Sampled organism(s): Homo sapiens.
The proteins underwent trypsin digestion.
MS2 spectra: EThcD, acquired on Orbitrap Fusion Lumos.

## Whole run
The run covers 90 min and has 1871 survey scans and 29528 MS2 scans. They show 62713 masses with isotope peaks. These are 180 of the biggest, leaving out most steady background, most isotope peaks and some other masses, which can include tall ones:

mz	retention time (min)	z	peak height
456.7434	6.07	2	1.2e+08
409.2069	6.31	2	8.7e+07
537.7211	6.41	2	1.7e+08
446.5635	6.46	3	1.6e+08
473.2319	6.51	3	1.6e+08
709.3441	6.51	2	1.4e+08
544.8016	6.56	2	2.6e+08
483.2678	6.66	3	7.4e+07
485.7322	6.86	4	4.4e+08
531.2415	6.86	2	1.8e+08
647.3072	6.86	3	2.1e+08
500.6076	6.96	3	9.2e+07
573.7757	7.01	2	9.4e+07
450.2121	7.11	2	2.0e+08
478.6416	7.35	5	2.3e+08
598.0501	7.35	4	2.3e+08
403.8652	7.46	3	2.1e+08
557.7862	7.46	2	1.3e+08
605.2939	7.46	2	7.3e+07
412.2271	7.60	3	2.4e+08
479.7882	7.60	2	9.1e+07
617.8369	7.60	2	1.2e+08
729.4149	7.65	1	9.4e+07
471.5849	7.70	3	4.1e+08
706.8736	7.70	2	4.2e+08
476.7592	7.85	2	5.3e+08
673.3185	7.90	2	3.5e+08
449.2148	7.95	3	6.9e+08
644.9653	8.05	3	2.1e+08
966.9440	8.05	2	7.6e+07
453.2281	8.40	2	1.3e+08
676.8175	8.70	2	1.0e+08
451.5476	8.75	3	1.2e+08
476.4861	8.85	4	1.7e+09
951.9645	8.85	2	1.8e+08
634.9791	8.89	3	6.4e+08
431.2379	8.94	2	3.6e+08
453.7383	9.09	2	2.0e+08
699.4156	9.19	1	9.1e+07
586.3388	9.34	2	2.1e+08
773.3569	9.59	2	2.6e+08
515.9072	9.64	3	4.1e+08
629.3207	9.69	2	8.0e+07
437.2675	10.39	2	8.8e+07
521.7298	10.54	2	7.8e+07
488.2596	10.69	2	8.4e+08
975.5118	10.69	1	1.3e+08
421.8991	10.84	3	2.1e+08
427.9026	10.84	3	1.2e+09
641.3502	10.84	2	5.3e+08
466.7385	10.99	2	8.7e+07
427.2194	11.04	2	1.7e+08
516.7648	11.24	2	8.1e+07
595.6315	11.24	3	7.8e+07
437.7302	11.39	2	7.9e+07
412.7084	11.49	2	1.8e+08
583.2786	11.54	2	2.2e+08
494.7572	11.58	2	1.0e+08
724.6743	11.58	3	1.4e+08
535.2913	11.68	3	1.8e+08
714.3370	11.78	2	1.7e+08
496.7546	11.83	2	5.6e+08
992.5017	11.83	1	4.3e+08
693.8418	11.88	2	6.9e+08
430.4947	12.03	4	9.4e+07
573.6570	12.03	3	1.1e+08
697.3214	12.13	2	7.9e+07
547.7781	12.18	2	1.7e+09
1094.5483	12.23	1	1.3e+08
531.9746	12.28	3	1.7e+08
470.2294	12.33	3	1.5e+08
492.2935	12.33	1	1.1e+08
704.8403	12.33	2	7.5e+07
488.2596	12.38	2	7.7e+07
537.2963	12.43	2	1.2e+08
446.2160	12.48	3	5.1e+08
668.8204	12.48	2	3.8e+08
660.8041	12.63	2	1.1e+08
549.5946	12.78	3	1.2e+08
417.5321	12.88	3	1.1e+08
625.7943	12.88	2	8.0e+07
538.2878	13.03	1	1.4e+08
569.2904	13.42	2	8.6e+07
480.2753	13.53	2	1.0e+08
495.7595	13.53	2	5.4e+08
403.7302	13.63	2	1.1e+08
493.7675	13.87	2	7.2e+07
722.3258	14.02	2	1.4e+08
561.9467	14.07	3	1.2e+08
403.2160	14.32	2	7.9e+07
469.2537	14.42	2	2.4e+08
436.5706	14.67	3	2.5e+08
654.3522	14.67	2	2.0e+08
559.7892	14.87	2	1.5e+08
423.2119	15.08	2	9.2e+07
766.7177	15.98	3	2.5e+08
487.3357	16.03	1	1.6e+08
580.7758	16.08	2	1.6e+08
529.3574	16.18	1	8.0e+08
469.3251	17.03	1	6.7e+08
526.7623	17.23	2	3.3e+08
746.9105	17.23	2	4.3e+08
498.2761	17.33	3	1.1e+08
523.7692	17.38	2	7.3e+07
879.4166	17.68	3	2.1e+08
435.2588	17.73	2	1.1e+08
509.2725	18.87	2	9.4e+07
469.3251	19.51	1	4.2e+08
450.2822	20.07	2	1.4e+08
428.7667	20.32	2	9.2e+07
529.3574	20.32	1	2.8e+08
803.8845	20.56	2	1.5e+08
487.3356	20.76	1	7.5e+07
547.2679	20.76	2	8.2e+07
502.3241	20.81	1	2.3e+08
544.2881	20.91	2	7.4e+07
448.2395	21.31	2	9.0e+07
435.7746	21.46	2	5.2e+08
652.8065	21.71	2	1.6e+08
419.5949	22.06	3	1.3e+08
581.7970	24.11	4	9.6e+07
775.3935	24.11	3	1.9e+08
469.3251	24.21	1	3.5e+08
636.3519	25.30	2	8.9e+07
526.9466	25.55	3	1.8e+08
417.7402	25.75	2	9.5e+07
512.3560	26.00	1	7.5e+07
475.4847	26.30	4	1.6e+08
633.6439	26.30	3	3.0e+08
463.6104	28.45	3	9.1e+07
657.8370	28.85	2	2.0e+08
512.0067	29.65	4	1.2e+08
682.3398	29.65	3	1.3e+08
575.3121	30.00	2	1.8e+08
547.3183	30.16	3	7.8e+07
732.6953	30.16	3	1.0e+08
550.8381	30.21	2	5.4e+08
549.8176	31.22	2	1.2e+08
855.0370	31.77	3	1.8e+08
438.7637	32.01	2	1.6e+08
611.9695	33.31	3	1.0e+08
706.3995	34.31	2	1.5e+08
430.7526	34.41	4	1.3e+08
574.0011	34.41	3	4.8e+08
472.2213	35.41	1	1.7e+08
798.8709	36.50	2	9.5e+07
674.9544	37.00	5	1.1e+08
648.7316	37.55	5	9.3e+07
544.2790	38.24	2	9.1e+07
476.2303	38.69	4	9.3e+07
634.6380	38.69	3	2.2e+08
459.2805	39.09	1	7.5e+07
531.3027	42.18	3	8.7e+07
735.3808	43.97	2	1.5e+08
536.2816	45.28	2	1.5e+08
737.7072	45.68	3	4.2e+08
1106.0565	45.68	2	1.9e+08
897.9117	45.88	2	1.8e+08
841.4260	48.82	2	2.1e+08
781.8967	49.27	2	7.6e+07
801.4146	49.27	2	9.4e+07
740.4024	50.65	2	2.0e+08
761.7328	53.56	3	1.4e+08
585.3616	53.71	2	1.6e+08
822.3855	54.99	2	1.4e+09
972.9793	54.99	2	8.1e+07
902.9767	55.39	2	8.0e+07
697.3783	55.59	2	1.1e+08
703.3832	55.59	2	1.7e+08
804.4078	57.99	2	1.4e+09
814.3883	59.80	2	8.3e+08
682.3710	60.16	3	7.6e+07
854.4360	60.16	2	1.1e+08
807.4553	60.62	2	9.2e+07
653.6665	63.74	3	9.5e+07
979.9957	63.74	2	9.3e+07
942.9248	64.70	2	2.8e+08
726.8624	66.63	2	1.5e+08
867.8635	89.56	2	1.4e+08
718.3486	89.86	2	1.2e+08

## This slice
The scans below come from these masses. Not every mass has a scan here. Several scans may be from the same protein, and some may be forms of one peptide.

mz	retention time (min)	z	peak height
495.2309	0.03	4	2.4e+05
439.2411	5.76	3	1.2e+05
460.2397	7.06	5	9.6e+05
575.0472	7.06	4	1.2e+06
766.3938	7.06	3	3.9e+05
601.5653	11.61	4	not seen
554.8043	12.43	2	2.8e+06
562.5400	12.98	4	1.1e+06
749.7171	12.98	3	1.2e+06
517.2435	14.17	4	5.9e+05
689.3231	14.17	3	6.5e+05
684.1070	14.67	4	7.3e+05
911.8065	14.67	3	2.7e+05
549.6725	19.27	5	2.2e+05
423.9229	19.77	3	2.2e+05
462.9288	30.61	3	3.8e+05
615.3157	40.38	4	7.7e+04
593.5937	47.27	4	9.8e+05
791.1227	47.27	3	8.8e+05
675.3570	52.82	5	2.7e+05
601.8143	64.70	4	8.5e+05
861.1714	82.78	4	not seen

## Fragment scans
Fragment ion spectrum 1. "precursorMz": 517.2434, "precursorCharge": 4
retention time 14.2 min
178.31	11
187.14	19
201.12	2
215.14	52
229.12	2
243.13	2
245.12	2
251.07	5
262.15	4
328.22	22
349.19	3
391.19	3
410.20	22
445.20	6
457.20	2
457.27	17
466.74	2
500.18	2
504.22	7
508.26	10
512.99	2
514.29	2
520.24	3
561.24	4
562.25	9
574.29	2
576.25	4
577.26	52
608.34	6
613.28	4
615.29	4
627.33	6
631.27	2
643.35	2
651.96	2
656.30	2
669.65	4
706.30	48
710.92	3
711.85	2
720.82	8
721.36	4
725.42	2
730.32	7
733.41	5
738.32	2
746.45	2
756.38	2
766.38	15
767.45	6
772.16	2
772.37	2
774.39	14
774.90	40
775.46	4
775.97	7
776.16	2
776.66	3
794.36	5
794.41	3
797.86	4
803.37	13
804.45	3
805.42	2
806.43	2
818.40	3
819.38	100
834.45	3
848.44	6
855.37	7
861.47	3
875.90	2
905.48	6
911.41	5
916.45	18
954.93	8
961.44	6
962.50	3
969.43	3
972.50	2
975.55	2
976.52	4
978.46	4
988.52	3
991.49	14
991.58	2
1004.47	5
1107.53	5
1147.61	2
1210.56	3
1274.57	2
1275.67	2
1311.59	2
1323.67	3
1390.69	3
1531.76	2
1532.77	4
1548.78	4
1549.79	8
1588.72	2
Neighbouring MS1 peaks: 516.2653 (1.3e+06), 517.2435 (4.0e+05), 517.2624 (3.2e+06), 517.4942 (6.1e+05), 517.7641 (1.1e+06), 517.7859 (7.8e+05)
Fragment annotation: 201.12: a2 | 229.12: b2 | 512.99: p-NH3^4 | 574.29: b5-NH3 | 608.34: c5 | 613.28: y17^3 | 627.33: z6 | 643.35: y6 | 656.30: c12^2 | 720.82: c13^2 | 730.32: z14^2 | 738.32: y14^2 | 756.38: z7 | 794.36: z15^2 | 794.41: c7 | 797.86: c15^2 | 855.37: c16^2 | 875.90: z16^2 | 911.41: z17^2 | 954.93: c18^2 | 961.44: z9+H | 1107.53: c10 | 1274.57: z12+H | 1311.59: c12 | 1588.72: z15+H
Proposed sequence: LDAYKADDPTM(ox)GEGPDKAR
Posterior probability: 90%
Competing matches: none in contention
Protein: Syntaxin-binding protein 1 (STXBP1, P61764)

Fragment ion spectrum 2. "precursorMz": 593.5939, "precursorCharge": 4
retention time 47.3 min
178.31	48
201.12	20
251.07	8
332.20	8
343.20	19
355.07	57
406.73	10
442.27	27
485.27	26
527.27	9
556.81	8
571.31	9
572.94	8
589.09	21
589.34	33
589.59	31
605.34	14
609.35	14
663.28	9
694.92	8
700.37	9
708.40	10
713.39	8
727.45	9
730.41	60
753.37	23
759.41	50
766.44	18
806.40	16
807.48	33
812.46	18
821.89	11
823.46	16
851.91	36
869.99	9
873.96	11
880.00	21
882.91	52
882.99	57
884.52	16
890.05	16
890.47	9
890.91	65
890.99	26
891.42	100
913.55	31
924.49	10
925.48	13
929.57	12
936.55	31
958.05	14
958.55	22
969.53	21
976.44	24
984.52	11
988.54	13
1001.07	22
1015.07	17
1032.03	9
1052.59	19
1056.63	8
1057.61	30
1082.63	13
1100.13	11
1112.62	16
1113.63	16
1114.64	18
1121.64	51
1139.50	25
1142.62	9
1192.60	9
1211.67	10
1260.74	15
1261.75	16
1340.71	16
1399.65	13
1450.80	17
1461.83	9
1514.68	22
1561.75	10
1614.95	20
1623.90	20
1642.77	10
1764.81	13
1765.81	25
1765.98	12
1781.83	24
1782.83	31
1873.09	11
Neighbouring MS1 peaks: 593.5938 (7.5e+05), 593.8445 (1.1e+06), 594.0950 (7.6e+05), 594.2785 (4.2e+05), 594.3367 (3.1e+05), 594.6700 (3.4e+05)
Fragment annotation: 556.81: c11^2 | 589.09: p-H2O^4 | 589.34: p-NH3^4 | 589.59: p-NH3^4+i | 605.34: c5 | 694.92: z12^2 | 727.45: z6 | 730.41: c14^2 | 759.41: c7 | 807.48: z15^2 | 823.46: c16^2 | 880.00: c17^2 | 884.52: z17^2 | 913.55: z8 | 929.57: y8 | 936.55: c18^2 | 958.05: z18^2 | 958.55: z18^2+i | 984.52: c10 | 1001.07: c19^2 | 1015.07: z19^2 | 1057.61: c20^2 | 1112.62: c11 | 1113.63: y21-NH3^2 | 1121.64: c21^2 | 1260.74: z11 | 1261.75: z11+H | 1614.95: z15+H
Proposed sequence: QVVNFGPGPAKLPHSVLLEIQK
Posterior probability: 99%
Competing matches: none in contention
Protein: Phosphoserine aminotransferase (PSAT1, Q9Y617)

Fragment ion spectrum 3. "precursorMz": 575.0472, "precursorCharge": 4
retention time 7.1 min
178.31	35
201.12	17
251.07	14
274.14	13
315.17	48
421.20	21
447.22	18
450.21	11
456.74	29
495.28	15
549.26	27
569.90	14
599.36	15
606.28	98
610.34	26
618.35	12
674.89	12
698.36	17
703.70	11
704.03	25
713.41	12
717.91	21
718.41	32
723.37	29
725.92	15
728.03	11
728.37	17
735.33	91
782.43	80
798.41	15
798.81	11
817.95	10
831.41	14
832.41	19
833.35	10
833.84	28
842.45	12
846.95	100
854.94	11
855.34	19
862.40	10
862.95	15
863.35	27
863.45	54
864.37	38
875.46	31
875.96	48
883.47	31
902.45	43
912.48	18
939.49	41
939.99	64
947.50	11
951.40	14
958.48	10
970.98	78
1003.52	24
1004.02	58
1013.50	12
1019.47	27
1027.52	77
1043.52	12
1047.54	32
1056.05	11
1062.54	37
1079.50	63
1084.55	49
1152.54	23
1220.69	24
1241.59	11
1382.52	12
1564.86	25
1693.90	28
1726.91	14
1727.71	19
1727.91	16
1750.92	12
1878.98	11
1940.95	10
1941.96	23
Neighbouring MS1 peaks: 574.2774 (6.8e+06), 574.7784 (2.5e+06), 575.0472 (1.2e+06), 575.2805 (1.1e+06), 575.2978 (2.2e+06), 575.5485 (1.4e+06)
Fragment annotation: 421.20: c4 | 495.28: z4 | 549.26: c5 | 606.28: c6 | 610.34: z11^2 | 618.35: y11^2 | 698.36: z19^3 | 703.70: y19^3 | 704.03: y19^3+i | 717.91: z13^2 | 718.41: z13^2+i | 723.37: c20^3 | 725.92: y13^2 | 735.33: c7 | 782.43: z14^2 | 846.95: z15^2 | 864.37: c8 | 875.46: z16^2 | 875.96: z16^2+i | 883.47: y16^2 | 902.45: c17^2 | 939.49: z17^2 | 939.99: z17^2+i | 947.50: y17^2 | 951.40: c9 | 970.98: c18^2 | 1003.52: z18^2 | 1027.52: c19^2 | 1079.50: c10 | 1084.55: c20^2 | 1220.69: z11+H | 1564.86: z14+H | 1693.90: z15+H | 1750.92: z16+H | 1878.98: z17+H | 1940.95: c18 | 1941.96: c18+i
Proposed sequence: STSQQGEESKKPAPPHPHLNK
Posterior probability: 99%
Competing matches: none in contention
Protein: Synapsin-3 (SYN3, O14994)

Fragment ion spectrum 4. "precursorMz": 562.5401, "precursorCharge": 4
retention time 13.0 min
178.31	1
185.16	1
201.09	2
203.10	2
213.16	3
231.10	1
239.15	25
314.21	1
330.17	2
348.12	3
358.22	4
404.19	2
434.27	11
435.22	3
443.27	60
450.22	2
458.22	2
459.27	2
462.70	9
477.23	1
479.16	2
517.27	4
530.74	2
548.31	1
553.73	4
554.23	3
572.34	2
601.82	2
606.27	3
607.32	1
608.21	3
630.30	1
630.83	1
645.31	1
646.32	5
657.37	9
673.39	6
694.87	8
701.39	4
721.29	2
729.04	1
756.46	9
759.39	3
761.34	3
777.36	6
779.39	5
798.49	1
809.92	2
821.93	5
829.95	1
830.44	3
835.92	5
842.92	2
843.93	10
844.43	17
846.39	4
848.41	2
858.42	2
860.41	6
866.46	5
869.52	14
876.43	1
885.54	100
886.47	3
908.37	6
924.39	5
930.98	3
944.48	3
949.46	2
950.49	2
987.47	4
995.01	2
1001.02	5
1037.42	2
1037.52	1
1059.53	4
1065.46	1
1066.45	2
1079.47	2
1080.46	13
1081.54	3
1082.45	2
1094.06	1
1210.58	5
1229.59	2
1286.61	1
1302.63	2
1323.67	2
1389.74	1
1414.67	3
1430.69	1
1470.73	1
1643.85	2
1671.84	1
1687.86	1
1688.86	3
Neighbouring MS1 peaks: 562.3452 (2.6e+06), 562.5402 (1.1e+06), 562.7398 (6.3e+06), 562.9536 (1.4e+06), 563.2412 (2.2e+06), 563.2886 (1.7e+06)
Fragment annotation: 203.10: a2 | 231.10: b2 | 477.23: c4 | 601.82: y10^2 | 606.27: c5 | 630.83: c11^2 | 694.87: c12^2 | 759.39: c13^2 | 809.92: c14^2 | 829.95: y14^2 | 848.41: c7 | 858.42: y7-H2O | 860.41: z7 | 866.46: c15^2 | 876.43: y7 | 886.47: z15^2 | 930.98: c16^2 | 949.46: c8 | 950.49: z16^2 | 995.01: c17^2 | 1001.02: z17^2 | 1059.53: c18^2
Proposed sequence: TETQEKNTLPTKETIEQEK
Posterior probability: 90%
Competing matches: none in contention
Protein: Thymosin beta-10 (TMSB10, P63313)
Probably mixed in: AEMM(ox)ELNDR, charge 2, m/z 562.74; its peaks: 201.09: b2 | 404.19: y3 | 479.16: b4 | 517.27: y4 | 608.21: b5 | 646.32: y5 | 721.29: b6 | 924.39: y7

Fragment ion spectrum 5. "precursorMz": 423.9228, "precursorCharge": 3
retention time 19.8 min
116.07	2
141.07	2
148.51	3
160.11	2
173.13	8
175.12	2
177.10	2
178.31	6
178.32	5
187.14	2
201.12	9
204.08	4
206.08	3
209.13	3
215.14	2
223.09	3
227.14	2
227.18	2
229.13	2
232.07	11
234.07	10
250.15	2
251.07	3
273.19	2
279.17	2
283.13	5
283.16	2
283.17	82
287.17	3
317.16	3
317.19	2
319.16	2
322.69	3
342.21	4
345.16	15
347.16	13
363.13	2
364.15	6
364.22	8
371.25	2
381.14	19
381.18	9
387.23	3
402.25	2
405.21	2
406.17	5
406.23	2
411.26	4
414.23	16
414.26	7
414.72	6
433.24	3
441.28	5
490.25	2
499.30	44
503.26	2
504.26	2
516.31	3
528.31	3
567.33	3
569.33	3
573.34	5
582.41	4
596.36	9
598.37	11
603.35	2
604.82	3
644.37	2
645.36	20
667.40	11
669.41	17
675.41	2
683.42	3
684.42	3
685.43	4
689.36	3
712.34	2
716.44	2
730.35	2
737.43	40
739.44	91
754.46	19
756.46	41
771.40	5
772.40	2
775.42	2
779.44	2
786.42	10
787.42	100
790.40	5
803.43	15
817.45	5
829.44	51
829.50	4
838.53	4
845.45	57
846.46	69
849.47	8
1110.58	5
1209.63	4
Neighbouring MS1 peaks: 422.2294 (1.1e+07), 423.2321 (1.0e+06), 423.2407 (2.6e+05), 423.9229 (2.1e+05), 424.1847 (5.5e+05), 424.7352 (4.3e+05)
Fragment annotation: 187.14: a2 | 215.14: b2 | 227.14: y2-NH3 | 433.24: c4 | 528.31: y10^2 | 582.41: z5 | 689.36: c7 | 817.45: c8 | 838.53: z8
Proposed sequence: TLNSAANKLIPK
Posterior probability: 55%
Competing matches: none in contention
Protein: Protein RUFY3 (RUFY3, Q7L099), if the peptide is right

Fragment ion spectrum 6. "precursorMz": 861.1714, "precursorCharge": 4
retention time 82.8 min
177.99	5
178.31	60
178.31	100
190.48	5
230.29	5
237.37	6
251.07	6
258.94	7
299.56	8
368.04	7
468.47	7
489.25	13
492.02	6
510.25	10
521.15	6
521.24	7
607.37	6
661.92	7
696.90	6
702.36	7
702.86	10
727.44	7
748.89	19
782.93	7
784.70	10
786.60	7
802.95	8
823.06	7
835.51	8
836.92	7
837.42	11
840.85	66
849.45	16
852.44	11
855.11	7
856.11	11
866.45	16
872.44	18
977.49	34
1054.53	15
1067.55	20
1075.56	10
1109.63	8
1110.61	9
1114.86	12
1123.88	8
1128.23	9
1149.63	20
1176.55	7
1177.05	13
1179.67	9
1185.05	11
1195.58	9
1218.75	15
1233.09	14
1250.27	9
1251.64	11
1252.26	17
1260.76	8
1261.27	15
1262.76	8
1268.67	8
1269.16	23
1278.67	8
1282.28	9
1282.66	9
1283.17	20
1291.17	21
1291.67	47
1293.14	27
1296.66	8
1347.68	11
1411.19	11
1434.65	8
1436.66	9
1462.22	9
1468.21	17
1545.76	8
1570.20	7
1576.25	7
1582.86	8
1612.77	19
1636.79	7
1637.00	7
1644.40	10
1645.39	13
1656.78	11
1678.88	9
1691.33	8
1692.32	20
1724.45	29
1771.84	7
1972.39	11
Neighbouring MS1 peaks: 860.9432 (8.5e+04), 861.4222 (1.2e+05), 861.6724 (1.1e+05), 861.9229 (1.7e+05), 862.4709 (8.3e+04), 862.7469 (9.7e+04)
Fragment annotation: 489.25: y8^2 | 510.25: b10-H2O^2 | 521.24: c5 | 836.92: c15^2 | 837.42: c15^2+i | 872.44: c16^2 | 977.49: y8 | 1054.53: c10 | 1176.55: b21^2 | 1177.05: b21^2+i | 1185.05: c21^2 | 1233.09: b22^2 | 1296.66: c12 | 1411.19: c25^2 | 1468.21: c26^2 | 1656.78: c29^2 | 1771.84: z15+H
Proposed sequence: GFDPSSPVLHELTFQAM(ox)SYDLLPIENDVYK
Posterior probability: 90%
Competing matches: none in contention
Protein: Syntaxin-binding protein 1 (STXBP1, P61764)

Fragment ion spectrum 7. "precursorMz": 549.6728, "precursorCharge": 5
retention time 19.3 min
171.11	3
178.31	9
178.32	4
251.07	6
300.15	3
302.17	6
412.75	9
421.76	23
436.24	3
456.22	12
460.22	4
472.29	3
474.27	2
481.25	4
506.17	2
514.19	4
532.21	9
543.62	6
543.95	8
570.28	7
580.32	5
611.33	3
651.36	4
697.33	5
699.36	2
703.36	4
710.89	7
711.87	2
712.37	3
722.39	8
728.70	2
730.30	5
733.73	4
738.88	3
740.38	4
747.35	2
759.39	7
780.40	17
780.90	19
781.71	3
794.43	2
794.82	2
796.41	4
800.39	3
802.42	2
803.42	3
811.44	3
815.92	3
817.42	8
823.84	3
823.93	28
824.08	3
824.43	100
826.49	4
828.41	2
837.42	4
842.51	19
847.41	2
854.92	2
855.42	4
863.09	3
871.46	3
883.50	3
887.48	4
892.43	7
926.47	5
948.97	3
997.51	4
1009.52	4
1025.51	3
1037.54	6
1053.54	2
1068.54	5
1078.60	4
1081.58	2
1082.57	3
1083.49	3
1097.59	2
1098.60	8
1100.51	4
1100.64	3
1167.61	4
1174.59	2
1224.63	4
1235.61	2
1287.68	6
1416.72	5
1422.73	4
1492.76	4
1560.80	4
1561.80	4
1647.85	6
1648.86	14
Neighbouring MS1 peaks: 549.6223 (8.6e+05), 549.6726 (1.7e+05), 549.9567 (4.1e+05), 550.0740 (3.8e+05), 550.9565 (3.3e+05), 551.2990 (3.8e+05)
Fragment annotation: 570.28: y14^3 | 697.33: c5 | 699.36: c11^2 | 747.35: y12^2 | 800.39: c19^3 | 847.41: y7-H2O | 854.92: y14^2 | 855.42: y14^2+i | 863.09: c21^3 | 892.43: c14^2 | 948.97: c15^2 | 1053.54: c8 | 1235.61: y10
Proposed sequence: MQKYEDIKSKEEQELHDIHSTR
Posterior probability: 90%
Competing matches: none in contention
Protein: Neuronal membrane glycoprotein M6-a (GPM6A, P51674)

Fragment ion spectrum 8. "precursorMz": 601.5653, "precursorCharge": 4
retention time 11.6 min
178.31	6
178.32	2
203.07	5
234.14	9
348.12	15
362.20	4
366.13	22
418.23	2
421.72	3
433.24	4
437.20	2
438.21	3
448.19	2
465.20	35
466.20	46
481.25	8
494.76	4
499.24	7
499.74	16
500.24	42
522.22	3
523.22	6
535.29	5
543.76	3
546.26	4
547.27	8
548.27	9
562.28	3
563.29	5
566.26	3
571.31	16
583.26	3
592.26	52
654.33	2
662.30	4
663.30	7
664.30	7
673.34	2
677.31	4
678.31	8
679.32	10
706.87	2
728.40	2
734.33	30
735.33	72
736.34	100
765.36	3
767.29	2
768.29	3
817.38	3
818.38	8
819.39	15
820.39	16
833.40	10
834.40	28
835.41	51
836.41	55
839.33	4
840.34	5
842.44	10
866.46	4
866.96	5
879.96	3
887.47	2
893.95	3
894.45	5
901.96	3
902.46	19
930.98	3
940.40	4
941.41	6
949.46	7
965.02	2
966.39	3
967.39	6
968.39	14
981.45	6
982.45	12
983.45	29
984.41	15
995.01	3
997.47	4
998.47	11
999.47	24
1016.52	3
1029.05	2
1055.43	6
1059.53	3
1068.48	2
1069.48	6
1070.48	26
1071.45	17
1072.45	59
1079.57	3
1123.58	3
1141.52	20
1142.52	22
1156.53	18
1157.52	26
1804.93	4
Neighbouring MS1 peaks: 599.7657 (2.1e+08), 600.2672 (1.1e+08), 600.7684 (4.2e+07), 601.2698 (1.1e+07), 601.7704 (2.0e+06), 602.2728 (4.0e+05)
Compared with scan 4, this peptide measures about 156.10 Da heavier. Shared peaks include scan 4's c8, c15^2, c16^2, c17^2 and c18^2. Shifted by that mass: that scan's z7 to 1016.52 (z8 here).
Fragment annotation: 673.34: z5 | 728.40: z12^2 | 866.46: c15^2 | 866.96: c15^2+i | 887.47: z7 | 930.98: c16^2 | 949.46: c8 | 995.01: c17^2 | 1016.52: z8 | 1059.53: c18^2 | 1123.58: c19^2
Proposed sequence: TETQEKNTLPTKETIEQEKR
Posterior probability: 90%
Competing matches: none in contention
Protein: Thymosin beta-10 (TMSB10, P63313)

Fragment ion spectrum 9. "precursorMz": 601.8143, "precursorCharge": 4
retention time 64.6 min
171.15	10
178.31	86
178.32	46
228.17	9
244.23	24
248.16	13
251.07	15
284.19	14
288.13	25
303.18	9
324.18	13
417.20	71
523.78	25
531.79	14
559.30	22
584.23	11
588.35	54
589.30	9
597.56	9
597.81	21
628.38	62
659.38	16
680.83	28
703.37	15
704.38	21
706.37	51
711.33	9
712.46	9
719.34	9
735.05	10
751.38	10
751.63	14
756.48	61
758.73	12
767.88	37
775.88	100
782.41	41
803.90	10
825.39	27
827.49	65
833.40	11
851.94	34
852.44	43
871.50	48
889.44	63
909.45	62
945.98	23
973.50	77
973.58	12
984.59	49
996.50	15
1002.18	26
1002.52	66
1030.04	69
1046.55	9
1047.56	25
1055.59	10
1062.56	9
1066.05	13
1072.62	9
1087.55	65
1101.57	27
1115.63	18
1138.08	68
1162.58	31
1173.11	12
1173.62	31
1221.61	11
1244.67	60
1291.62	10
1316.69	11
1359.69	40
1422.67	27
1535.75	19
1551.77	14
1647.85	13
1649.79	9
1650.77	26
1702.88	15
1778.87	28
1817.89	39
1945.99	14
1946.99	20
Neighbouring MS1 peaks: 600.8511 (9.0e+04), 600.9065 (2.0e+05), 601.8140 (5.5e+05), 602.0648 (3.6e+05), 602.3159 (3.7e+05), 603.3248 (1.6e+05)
Fragment annotation: 248.16: y2 | 288.13: b2 | 523.78: z9^2 | 531.79: y9^2 | 588.35: z5 | 589.30: y10^2 | 597.56: p-NH3^4 | 597.81: p-NH3^4+i | 628.38: c5 | 703.37: z6 | 704.38: z6+H | 706.37: y18^3 | 711.33: z12^2 | 719.34: y12^2 | 756.48: c6 | 767.88: z13^2 | 775.88: y13^2 | 825.39: z14^2 | 833.40: y14^2 | 851.94: c14^2 | 852.44: c14^2+i | 871.50: c7 | 889.44: z15^2 | 909.45: c15^2 | 945.98: z16^2 | 973.50: c16^2 | 984.59: c8 | 1002.52: z17^2 | 1030.04: c17^2 | 1046.55: z9 | 1047.56: z9+H | 1062.56: y9 | 1087.55: c18^2 | 1101.57: z19^2 | 1115.63: c9 | 1138.08: c19^2 | 1162.58: z10+H | 1244.67: c10 | 1291.62: z11+H | 1359.69: c11 | 1422.67: z12+H | 1535.75: z13+H | 1650.77: z14+H | 1702.88: c14 | 1778.87: z15+H | 1817.89: c15 | 1945.99: c16 | 1946.99: c16+i
Proposed sequence: WTPIIKDIMEDTIEDKLDTK
Posterior probability: 99%
Competing matches: none in contention
Protein: Syntaxin-binding protein 1 (STXBP1, P61764)

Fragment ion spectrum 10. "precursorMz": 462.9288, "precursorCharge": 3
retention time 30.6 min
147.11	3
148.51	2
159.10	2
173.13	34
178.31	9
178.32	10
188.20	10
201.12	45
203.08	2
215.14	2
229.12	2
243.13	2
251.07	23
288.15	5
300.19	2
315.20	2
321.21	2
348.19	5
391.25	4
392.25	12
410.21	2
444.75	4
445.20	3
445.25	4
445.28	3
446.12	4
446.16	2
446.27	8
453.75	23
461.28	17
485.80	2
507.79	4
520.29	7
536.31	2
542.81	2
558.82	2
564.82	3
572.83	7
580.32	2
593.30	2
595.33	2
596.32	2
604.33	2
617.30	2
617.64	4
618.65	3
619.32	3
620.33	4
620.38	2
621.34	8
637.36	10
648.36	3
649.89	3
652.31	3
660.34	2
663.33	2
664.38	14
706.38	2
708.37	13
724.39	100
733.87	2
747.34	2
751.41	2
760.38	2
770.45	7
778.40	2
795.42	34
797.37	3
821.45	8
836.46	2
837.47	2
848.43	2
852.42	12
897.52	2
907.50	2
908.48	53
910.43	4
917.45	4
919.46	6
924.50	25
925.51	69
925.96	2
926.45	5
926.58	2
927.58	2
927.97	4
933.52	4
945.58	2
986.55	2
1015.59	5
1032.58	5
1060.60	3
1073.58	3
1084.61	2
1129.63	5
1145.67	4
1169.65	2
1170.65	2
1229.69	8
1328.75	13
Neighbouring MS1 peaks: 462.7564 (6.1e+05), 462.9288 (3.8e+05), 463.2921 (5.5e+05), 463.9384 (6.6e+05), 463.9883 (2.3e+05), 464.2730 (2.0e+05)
Fragment annotation: 159.10: z1 | 215.14: a2 | 243.13: b2 | 315.20: z2 | 507.79: z9^2 | 564.82: z10^2 | 572.83: y10^2 | 760.38: c7 | 986.55: c9 | 1015.59: z9+H | 1073.58: c10 | 1129.63: z10+H | 1229.69: c11
Proposed sequence: IENDVATILSRR
Posterior probability: 90%
Competing matches: none in contention
Protein: Actin-binding protein WASF1 (WASF1, Q92558)

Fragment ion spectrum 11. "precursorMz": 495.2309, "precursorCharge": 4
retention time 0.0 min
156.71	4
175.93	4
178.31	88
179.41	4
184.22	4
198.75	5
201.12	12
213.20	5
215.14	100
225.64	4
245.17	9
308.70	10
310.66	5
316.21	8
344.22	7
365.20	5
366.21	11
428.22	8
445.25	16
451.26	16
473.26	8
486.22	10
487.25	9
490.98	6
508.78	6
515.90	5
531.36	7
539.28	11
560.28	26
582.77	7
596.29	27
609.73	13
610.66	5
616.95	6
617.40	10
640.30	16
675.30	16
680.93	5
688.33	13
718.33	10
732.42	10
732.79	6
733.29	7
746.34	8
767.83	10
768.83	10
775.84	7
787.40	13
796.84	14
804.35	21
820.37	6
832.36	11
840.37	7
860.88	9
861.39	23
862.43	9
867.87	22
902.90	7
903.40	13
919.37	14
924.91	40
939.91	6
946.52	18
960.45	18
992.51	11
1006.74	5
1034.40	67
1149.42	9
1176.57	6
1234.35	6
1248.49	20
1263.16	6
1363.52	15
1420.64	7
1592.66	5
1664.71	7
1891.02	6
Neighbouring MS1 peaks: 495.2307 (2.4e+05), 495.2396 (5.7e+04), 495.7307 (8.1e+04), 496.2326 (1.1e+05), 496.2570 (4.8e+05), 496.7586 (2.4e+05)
Fragment annotation: 245.17: c2 | 308.70: z5^2 | 316.21: c3 | 366.21: z6^2 | 428.22: b4 | 445.25: c4 | 473.26: z8^2 | 490.98: p-NH3^4 | 531.36: y4 | 560.28: c5 | 596.29: y10^2 | 616.95: c16^3 | 617.40: z5+H | 675.30: c6 | 718.33: y12^2 | 732.42: z6+H | 732.79: c13^2 | 733.29: c13^2+i | 767.83: z13^2 | 775.84: y13^2 | 796.84: c14^2 | 804.35: c7 | 832.36: z14^2 | 840.37: y14^2 | 860.88: c15^2 | 867.87: z15^2 | 903.40: z16^2 | 919.37: c8 | 924.91: c16^2 | 946.52: z8+H | 1034.40: c9 | 1149.42: c10 | 1176.57: z10+H | 1248.49: c11 | 1363.52: c12 | 1420.64: z12+H | 1592.66: c14 | 1664.71: z14+H
Proposed sequence: RAAEDDEDDDVDTKKQK
Posterior probability: 99%
Competing matches: none in contention
Protein: Prothymosin alpha (PTMA, P06454)

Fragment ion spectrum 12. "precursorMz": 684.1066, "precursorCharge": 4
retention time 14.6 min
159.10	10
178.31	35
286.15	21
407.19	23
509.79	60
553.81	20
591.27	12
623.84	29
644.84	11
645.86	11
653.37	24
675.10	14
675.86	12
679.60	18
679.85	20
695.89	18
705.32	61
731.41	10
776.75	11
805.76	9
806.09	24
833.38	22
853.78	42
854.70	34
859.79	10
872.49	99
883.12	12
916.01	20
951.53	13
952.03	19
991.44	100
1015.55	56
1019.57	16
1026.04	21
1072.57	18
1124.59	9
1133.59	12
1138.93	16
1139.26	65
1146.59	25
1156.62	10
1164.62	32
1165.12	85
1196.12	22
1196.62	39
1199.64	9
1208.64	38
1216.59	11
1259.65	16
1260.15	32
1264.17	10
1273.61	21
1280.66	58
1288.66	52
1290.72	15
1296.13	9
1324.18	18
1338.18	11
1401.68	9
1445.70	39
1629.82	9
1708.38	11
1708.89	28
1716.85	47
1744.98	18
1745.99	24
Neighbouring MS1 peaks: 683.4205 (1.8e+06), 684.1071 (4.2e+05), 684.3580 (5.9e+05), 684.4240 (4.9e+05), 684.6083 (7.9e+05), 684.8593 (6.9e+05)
Fragment annotation: 159.10: z1 | 407.19: c5 | 509.79: z9^2 | 591.27: c7 | 653.37: y6 | 679.60: p-H2O^4 | 679.85: p-NH3^4 | 695.89: z13^2 | 705.32: c8 | 731.41: z14^2 | 776.75: z23^3 | 805.76: z24^3 | 806.09: z24^3+i | 833.38: c9 | 853.78: b27^3 | 872.49: z17^2 | 916.01: z18^2 | 951.53: z19^2 | 952.03: z19^2+i | 991.44: c11 | 1015.55: z20^2 | 1019.57: z9+H | 1072.57: z21^2 | 1146.59: c24^2 | 1164.62: z23^2 | 1165.12: z23^2+i | 1196.12: c25^2 | 1196.62: c25^2+i | 1216.59: c13 | 1260.15: c26^2 | 1273.61: c14 | 1288.66: c27^2 | 1290.72: z12+H | 1445.70: c16 | 1629.82: c18 | 1716.85: c19 | 1744.98: z17+H | 1745.99: z17+H+i
Proposed sequence: ASSGSSPNQASKPGATLASQPRPPVQGR
Posterior probability: 99%
Competing matches: none in contention
Protein: Synapsin-3 (SYN3, O14994)

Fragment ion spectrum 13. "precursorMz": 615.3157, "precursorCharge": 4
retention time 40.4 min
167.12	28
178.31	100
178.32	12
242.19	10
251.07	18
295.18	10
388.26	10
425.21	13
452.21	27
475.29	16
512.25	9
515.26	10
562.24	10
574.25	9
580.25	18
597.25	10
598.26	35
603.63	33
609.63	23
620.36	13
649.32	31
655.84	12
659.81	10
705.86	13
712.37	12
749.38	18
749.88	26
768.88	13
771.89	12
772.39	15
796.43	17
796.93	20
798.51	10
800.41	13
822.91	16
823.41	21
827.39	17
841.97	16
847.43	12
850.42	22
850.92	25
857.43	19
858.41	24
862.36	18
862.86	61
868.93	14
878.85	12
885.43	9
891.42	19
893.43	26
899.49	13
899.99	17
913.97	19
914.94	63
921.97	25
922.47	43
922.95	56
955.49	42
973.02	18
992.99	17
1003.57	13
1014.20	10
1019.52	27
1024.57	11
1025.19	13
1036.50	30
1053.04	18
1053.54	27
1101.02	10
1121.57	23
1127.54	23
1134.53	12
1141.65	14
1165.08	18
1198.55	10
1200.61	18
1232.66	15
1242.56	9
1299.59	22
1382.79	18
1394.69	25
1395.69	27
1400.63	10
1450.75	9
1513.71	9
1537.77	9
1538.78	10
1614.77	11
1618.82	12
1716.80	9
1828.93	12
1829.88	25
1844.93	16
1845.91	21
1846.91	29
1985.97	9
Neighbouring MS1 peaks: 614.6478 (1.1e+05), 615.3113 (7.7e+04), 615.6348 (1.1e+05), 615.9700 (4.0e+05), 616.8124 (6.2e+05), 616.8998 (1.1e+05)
Fragment annotation: 242.19: b2 | 388.26: c3 | 475.29: c4 | 659.81: z11^2 | 798.51: c7 | 841.97: c15^2 | 899.49: c16^2 | 899.99: c16^2+i | 973.02: c17^2 | 992.99: z17^2 | 1036.50: z18^2 | 1053.04: c18^2 | 1053.54: c18^2+i | 1101.02: z19^2 | 1121.57: c19^2 | 1141.65: c10 | 1165.08: c20^2 | 1382.79: c12 | 1985.97: z17+H
Proposed sequence: IKESLPIDIDQLSGRDFC(cam)HSK
Posterior probability: 99%
Competing matches: none in contention
Protein: Oxidation resistance protein 1 (OXR1, Q8N573)

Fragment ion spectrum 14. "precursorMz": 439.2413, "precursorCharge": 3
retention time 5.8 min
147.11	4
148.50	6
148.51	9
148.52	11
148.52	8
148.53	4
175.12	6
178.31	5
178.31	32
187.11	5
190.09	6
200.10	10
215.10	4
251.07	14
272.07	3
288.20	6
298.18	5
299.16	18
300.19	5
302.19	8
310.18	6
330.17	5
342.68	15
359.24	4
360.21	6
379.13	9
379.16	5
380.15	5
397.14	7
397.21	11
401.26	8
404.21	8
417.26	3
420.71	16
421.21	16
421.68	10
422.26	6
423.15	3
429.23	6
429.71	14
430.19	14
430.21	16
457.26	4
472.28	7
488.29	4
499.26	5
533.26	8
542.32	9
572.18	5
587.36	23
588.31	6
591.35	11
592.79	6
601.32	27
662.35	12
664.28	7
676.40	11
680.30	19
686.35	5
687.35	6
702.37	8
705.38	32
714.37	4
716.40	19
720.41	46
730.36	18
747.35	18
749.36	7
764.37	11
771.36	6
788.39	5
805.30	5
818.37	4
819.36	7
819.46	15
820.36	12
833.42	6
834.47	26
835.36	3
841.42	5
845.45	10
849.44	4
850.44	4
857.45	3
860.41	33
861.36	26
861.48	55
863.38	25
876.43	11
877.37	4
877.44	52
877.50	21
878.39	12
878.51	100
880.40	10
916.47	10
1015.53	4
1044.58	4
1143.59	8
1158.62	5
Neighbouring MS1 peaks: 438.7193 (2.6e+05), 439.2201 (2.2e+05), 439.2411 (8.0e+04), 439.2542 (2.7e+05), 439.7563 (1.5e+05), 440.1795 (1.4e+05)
Fragment annotation: 175.12: y1 | 302.19: c2 | 401.26: c3 | 417.26: y3 | 472.28: z4 | 488.29: y4 | 587.36: c5 | 601.32: z5 | 716.40: c6 | 730.36: z6 | 845.45: y7 | 1015.53: z9 | 1044.58: c9 | 1143.59: z10 | 1158.62: c10
Proposed sequence: RQVSVEEAKNR
Posterior probability: 90%
Competing matches: none in contention
Protein: Ras-related protein Ral-A (RALA, P11233)

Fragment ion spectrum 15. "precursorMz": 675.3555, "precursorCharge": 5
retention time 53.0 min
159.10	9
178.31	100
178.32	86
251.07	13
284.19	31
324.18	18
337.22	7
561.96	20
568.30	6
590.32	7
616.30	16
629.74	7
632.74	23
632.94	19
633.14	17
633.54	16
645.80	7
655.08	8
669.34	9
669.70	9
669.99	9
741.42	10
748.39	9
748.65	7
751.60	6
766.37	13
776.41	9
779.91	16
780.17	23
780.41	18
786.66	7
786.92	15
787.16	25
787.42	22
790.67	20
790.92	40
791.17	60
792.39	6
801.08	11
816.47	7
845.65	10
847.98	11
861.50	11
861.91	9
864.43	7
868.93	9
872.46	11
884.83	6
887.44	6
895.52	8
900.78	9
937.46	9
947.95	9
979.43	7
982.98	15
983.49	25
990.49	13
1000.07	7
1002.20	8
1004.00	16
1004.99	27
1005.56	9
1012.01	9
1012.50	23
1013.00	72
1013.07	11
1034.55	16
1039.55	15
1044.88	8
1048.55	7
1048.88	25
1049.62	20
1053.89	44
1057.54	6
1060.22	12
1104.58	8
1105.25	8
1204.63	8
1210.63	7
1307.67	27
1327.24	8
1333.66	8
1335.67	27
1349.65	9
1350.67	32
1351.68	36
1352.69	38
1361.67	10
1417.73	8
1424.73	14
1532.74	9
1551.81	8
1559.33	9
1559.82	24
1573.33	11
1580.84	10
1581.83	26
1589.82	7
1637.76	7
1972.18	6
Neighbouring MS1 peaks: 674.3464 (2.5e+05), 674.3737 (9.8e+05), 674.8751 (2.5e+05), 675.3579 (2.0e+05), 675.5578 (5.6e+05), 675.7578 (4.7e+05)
Fragment annotation: nothing assigned
Proposed sequence: not identified

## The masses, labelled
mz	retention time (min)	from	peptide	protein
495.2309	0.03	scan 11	RAAEDDEDDDVDTKKQK	PTMA
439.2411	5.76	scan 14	RQVSVEEAKNR	RALA
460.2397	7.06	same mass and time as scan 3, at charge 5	STSQQGEESKKPAPPHPHLNK	SYN3
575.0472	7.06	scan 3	STSQQGEESKKPAPPHPHLNK	SYN3
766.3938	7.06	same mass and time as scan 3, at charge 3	STSQQGEESKKPAPPHPHLNK	SYN3
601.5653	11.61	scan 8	TETQEKNTLPTKETIEQEKR	TMSB10
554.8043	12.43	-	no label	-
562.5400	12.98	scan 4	TETQEKNTLPTKETIEQEK	TMSB10
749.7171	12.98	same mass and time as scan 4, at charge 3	TETQEKNTLPTKETIEQEK	TMSB10
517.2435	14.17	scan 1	LDAYKADDPTM(ox)GEGPDKAR	STXBP1
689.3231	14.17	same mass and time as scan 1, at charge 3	LDAYKADDPTM(ox)GEGPDKAR	STXBP1
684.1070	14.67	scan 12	ASSGSSPNQASKPGATLASQPRPPVQGR	SYN3
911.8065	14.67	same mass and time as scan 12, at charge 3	ASSGSSPNQASKPGATLASQPRPPVQGR	SYN3
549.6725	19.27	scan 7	MQKYEDIKSKEEQELHDIHSTR	GPM6A
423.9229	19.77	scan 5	TLNSAANKLIPK (uncertain)	RUFY3, if the peptide is right
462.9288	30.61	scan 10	IENDVATILSRR	WASF1
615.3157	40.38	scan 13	IKESLPIDIDQLSGRDFC(cam)HSK	OXR1
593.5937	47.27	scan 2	QVVNFGPGPAKLPHSVLLEIQK	PSAT1
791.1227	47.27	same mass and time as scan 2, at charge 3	QVVNFGPGPAKLPHSVLLEIQK	PSAT1
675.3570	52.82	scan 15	no label	-
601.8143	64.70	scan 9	WTPIIKDIMEDTIEDKLDTK	STXBP1
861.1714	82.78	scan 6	GFDPSSPVLHELTFQAM(ox)SYDLLPIENDVYK	STXBP1

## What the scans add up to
- Scans 1, 6 and 9: 3 peptides of Syntaxin-binding protein 1 (STXBP1, P61764). These scans cover residues 209-227, 236-265 and 478-497 of its 594 residues.
- Scans 3 and 12: 2 peptides of Synapsin-3 (SYN3, O14994). These scans cover residues 490-538 of its 580 residues.
- Scans 4 and 8: 2 peptides of Thymosin beta-10 (TMSB10, P63313). These scans cover residues 21-40 of its 44 residues.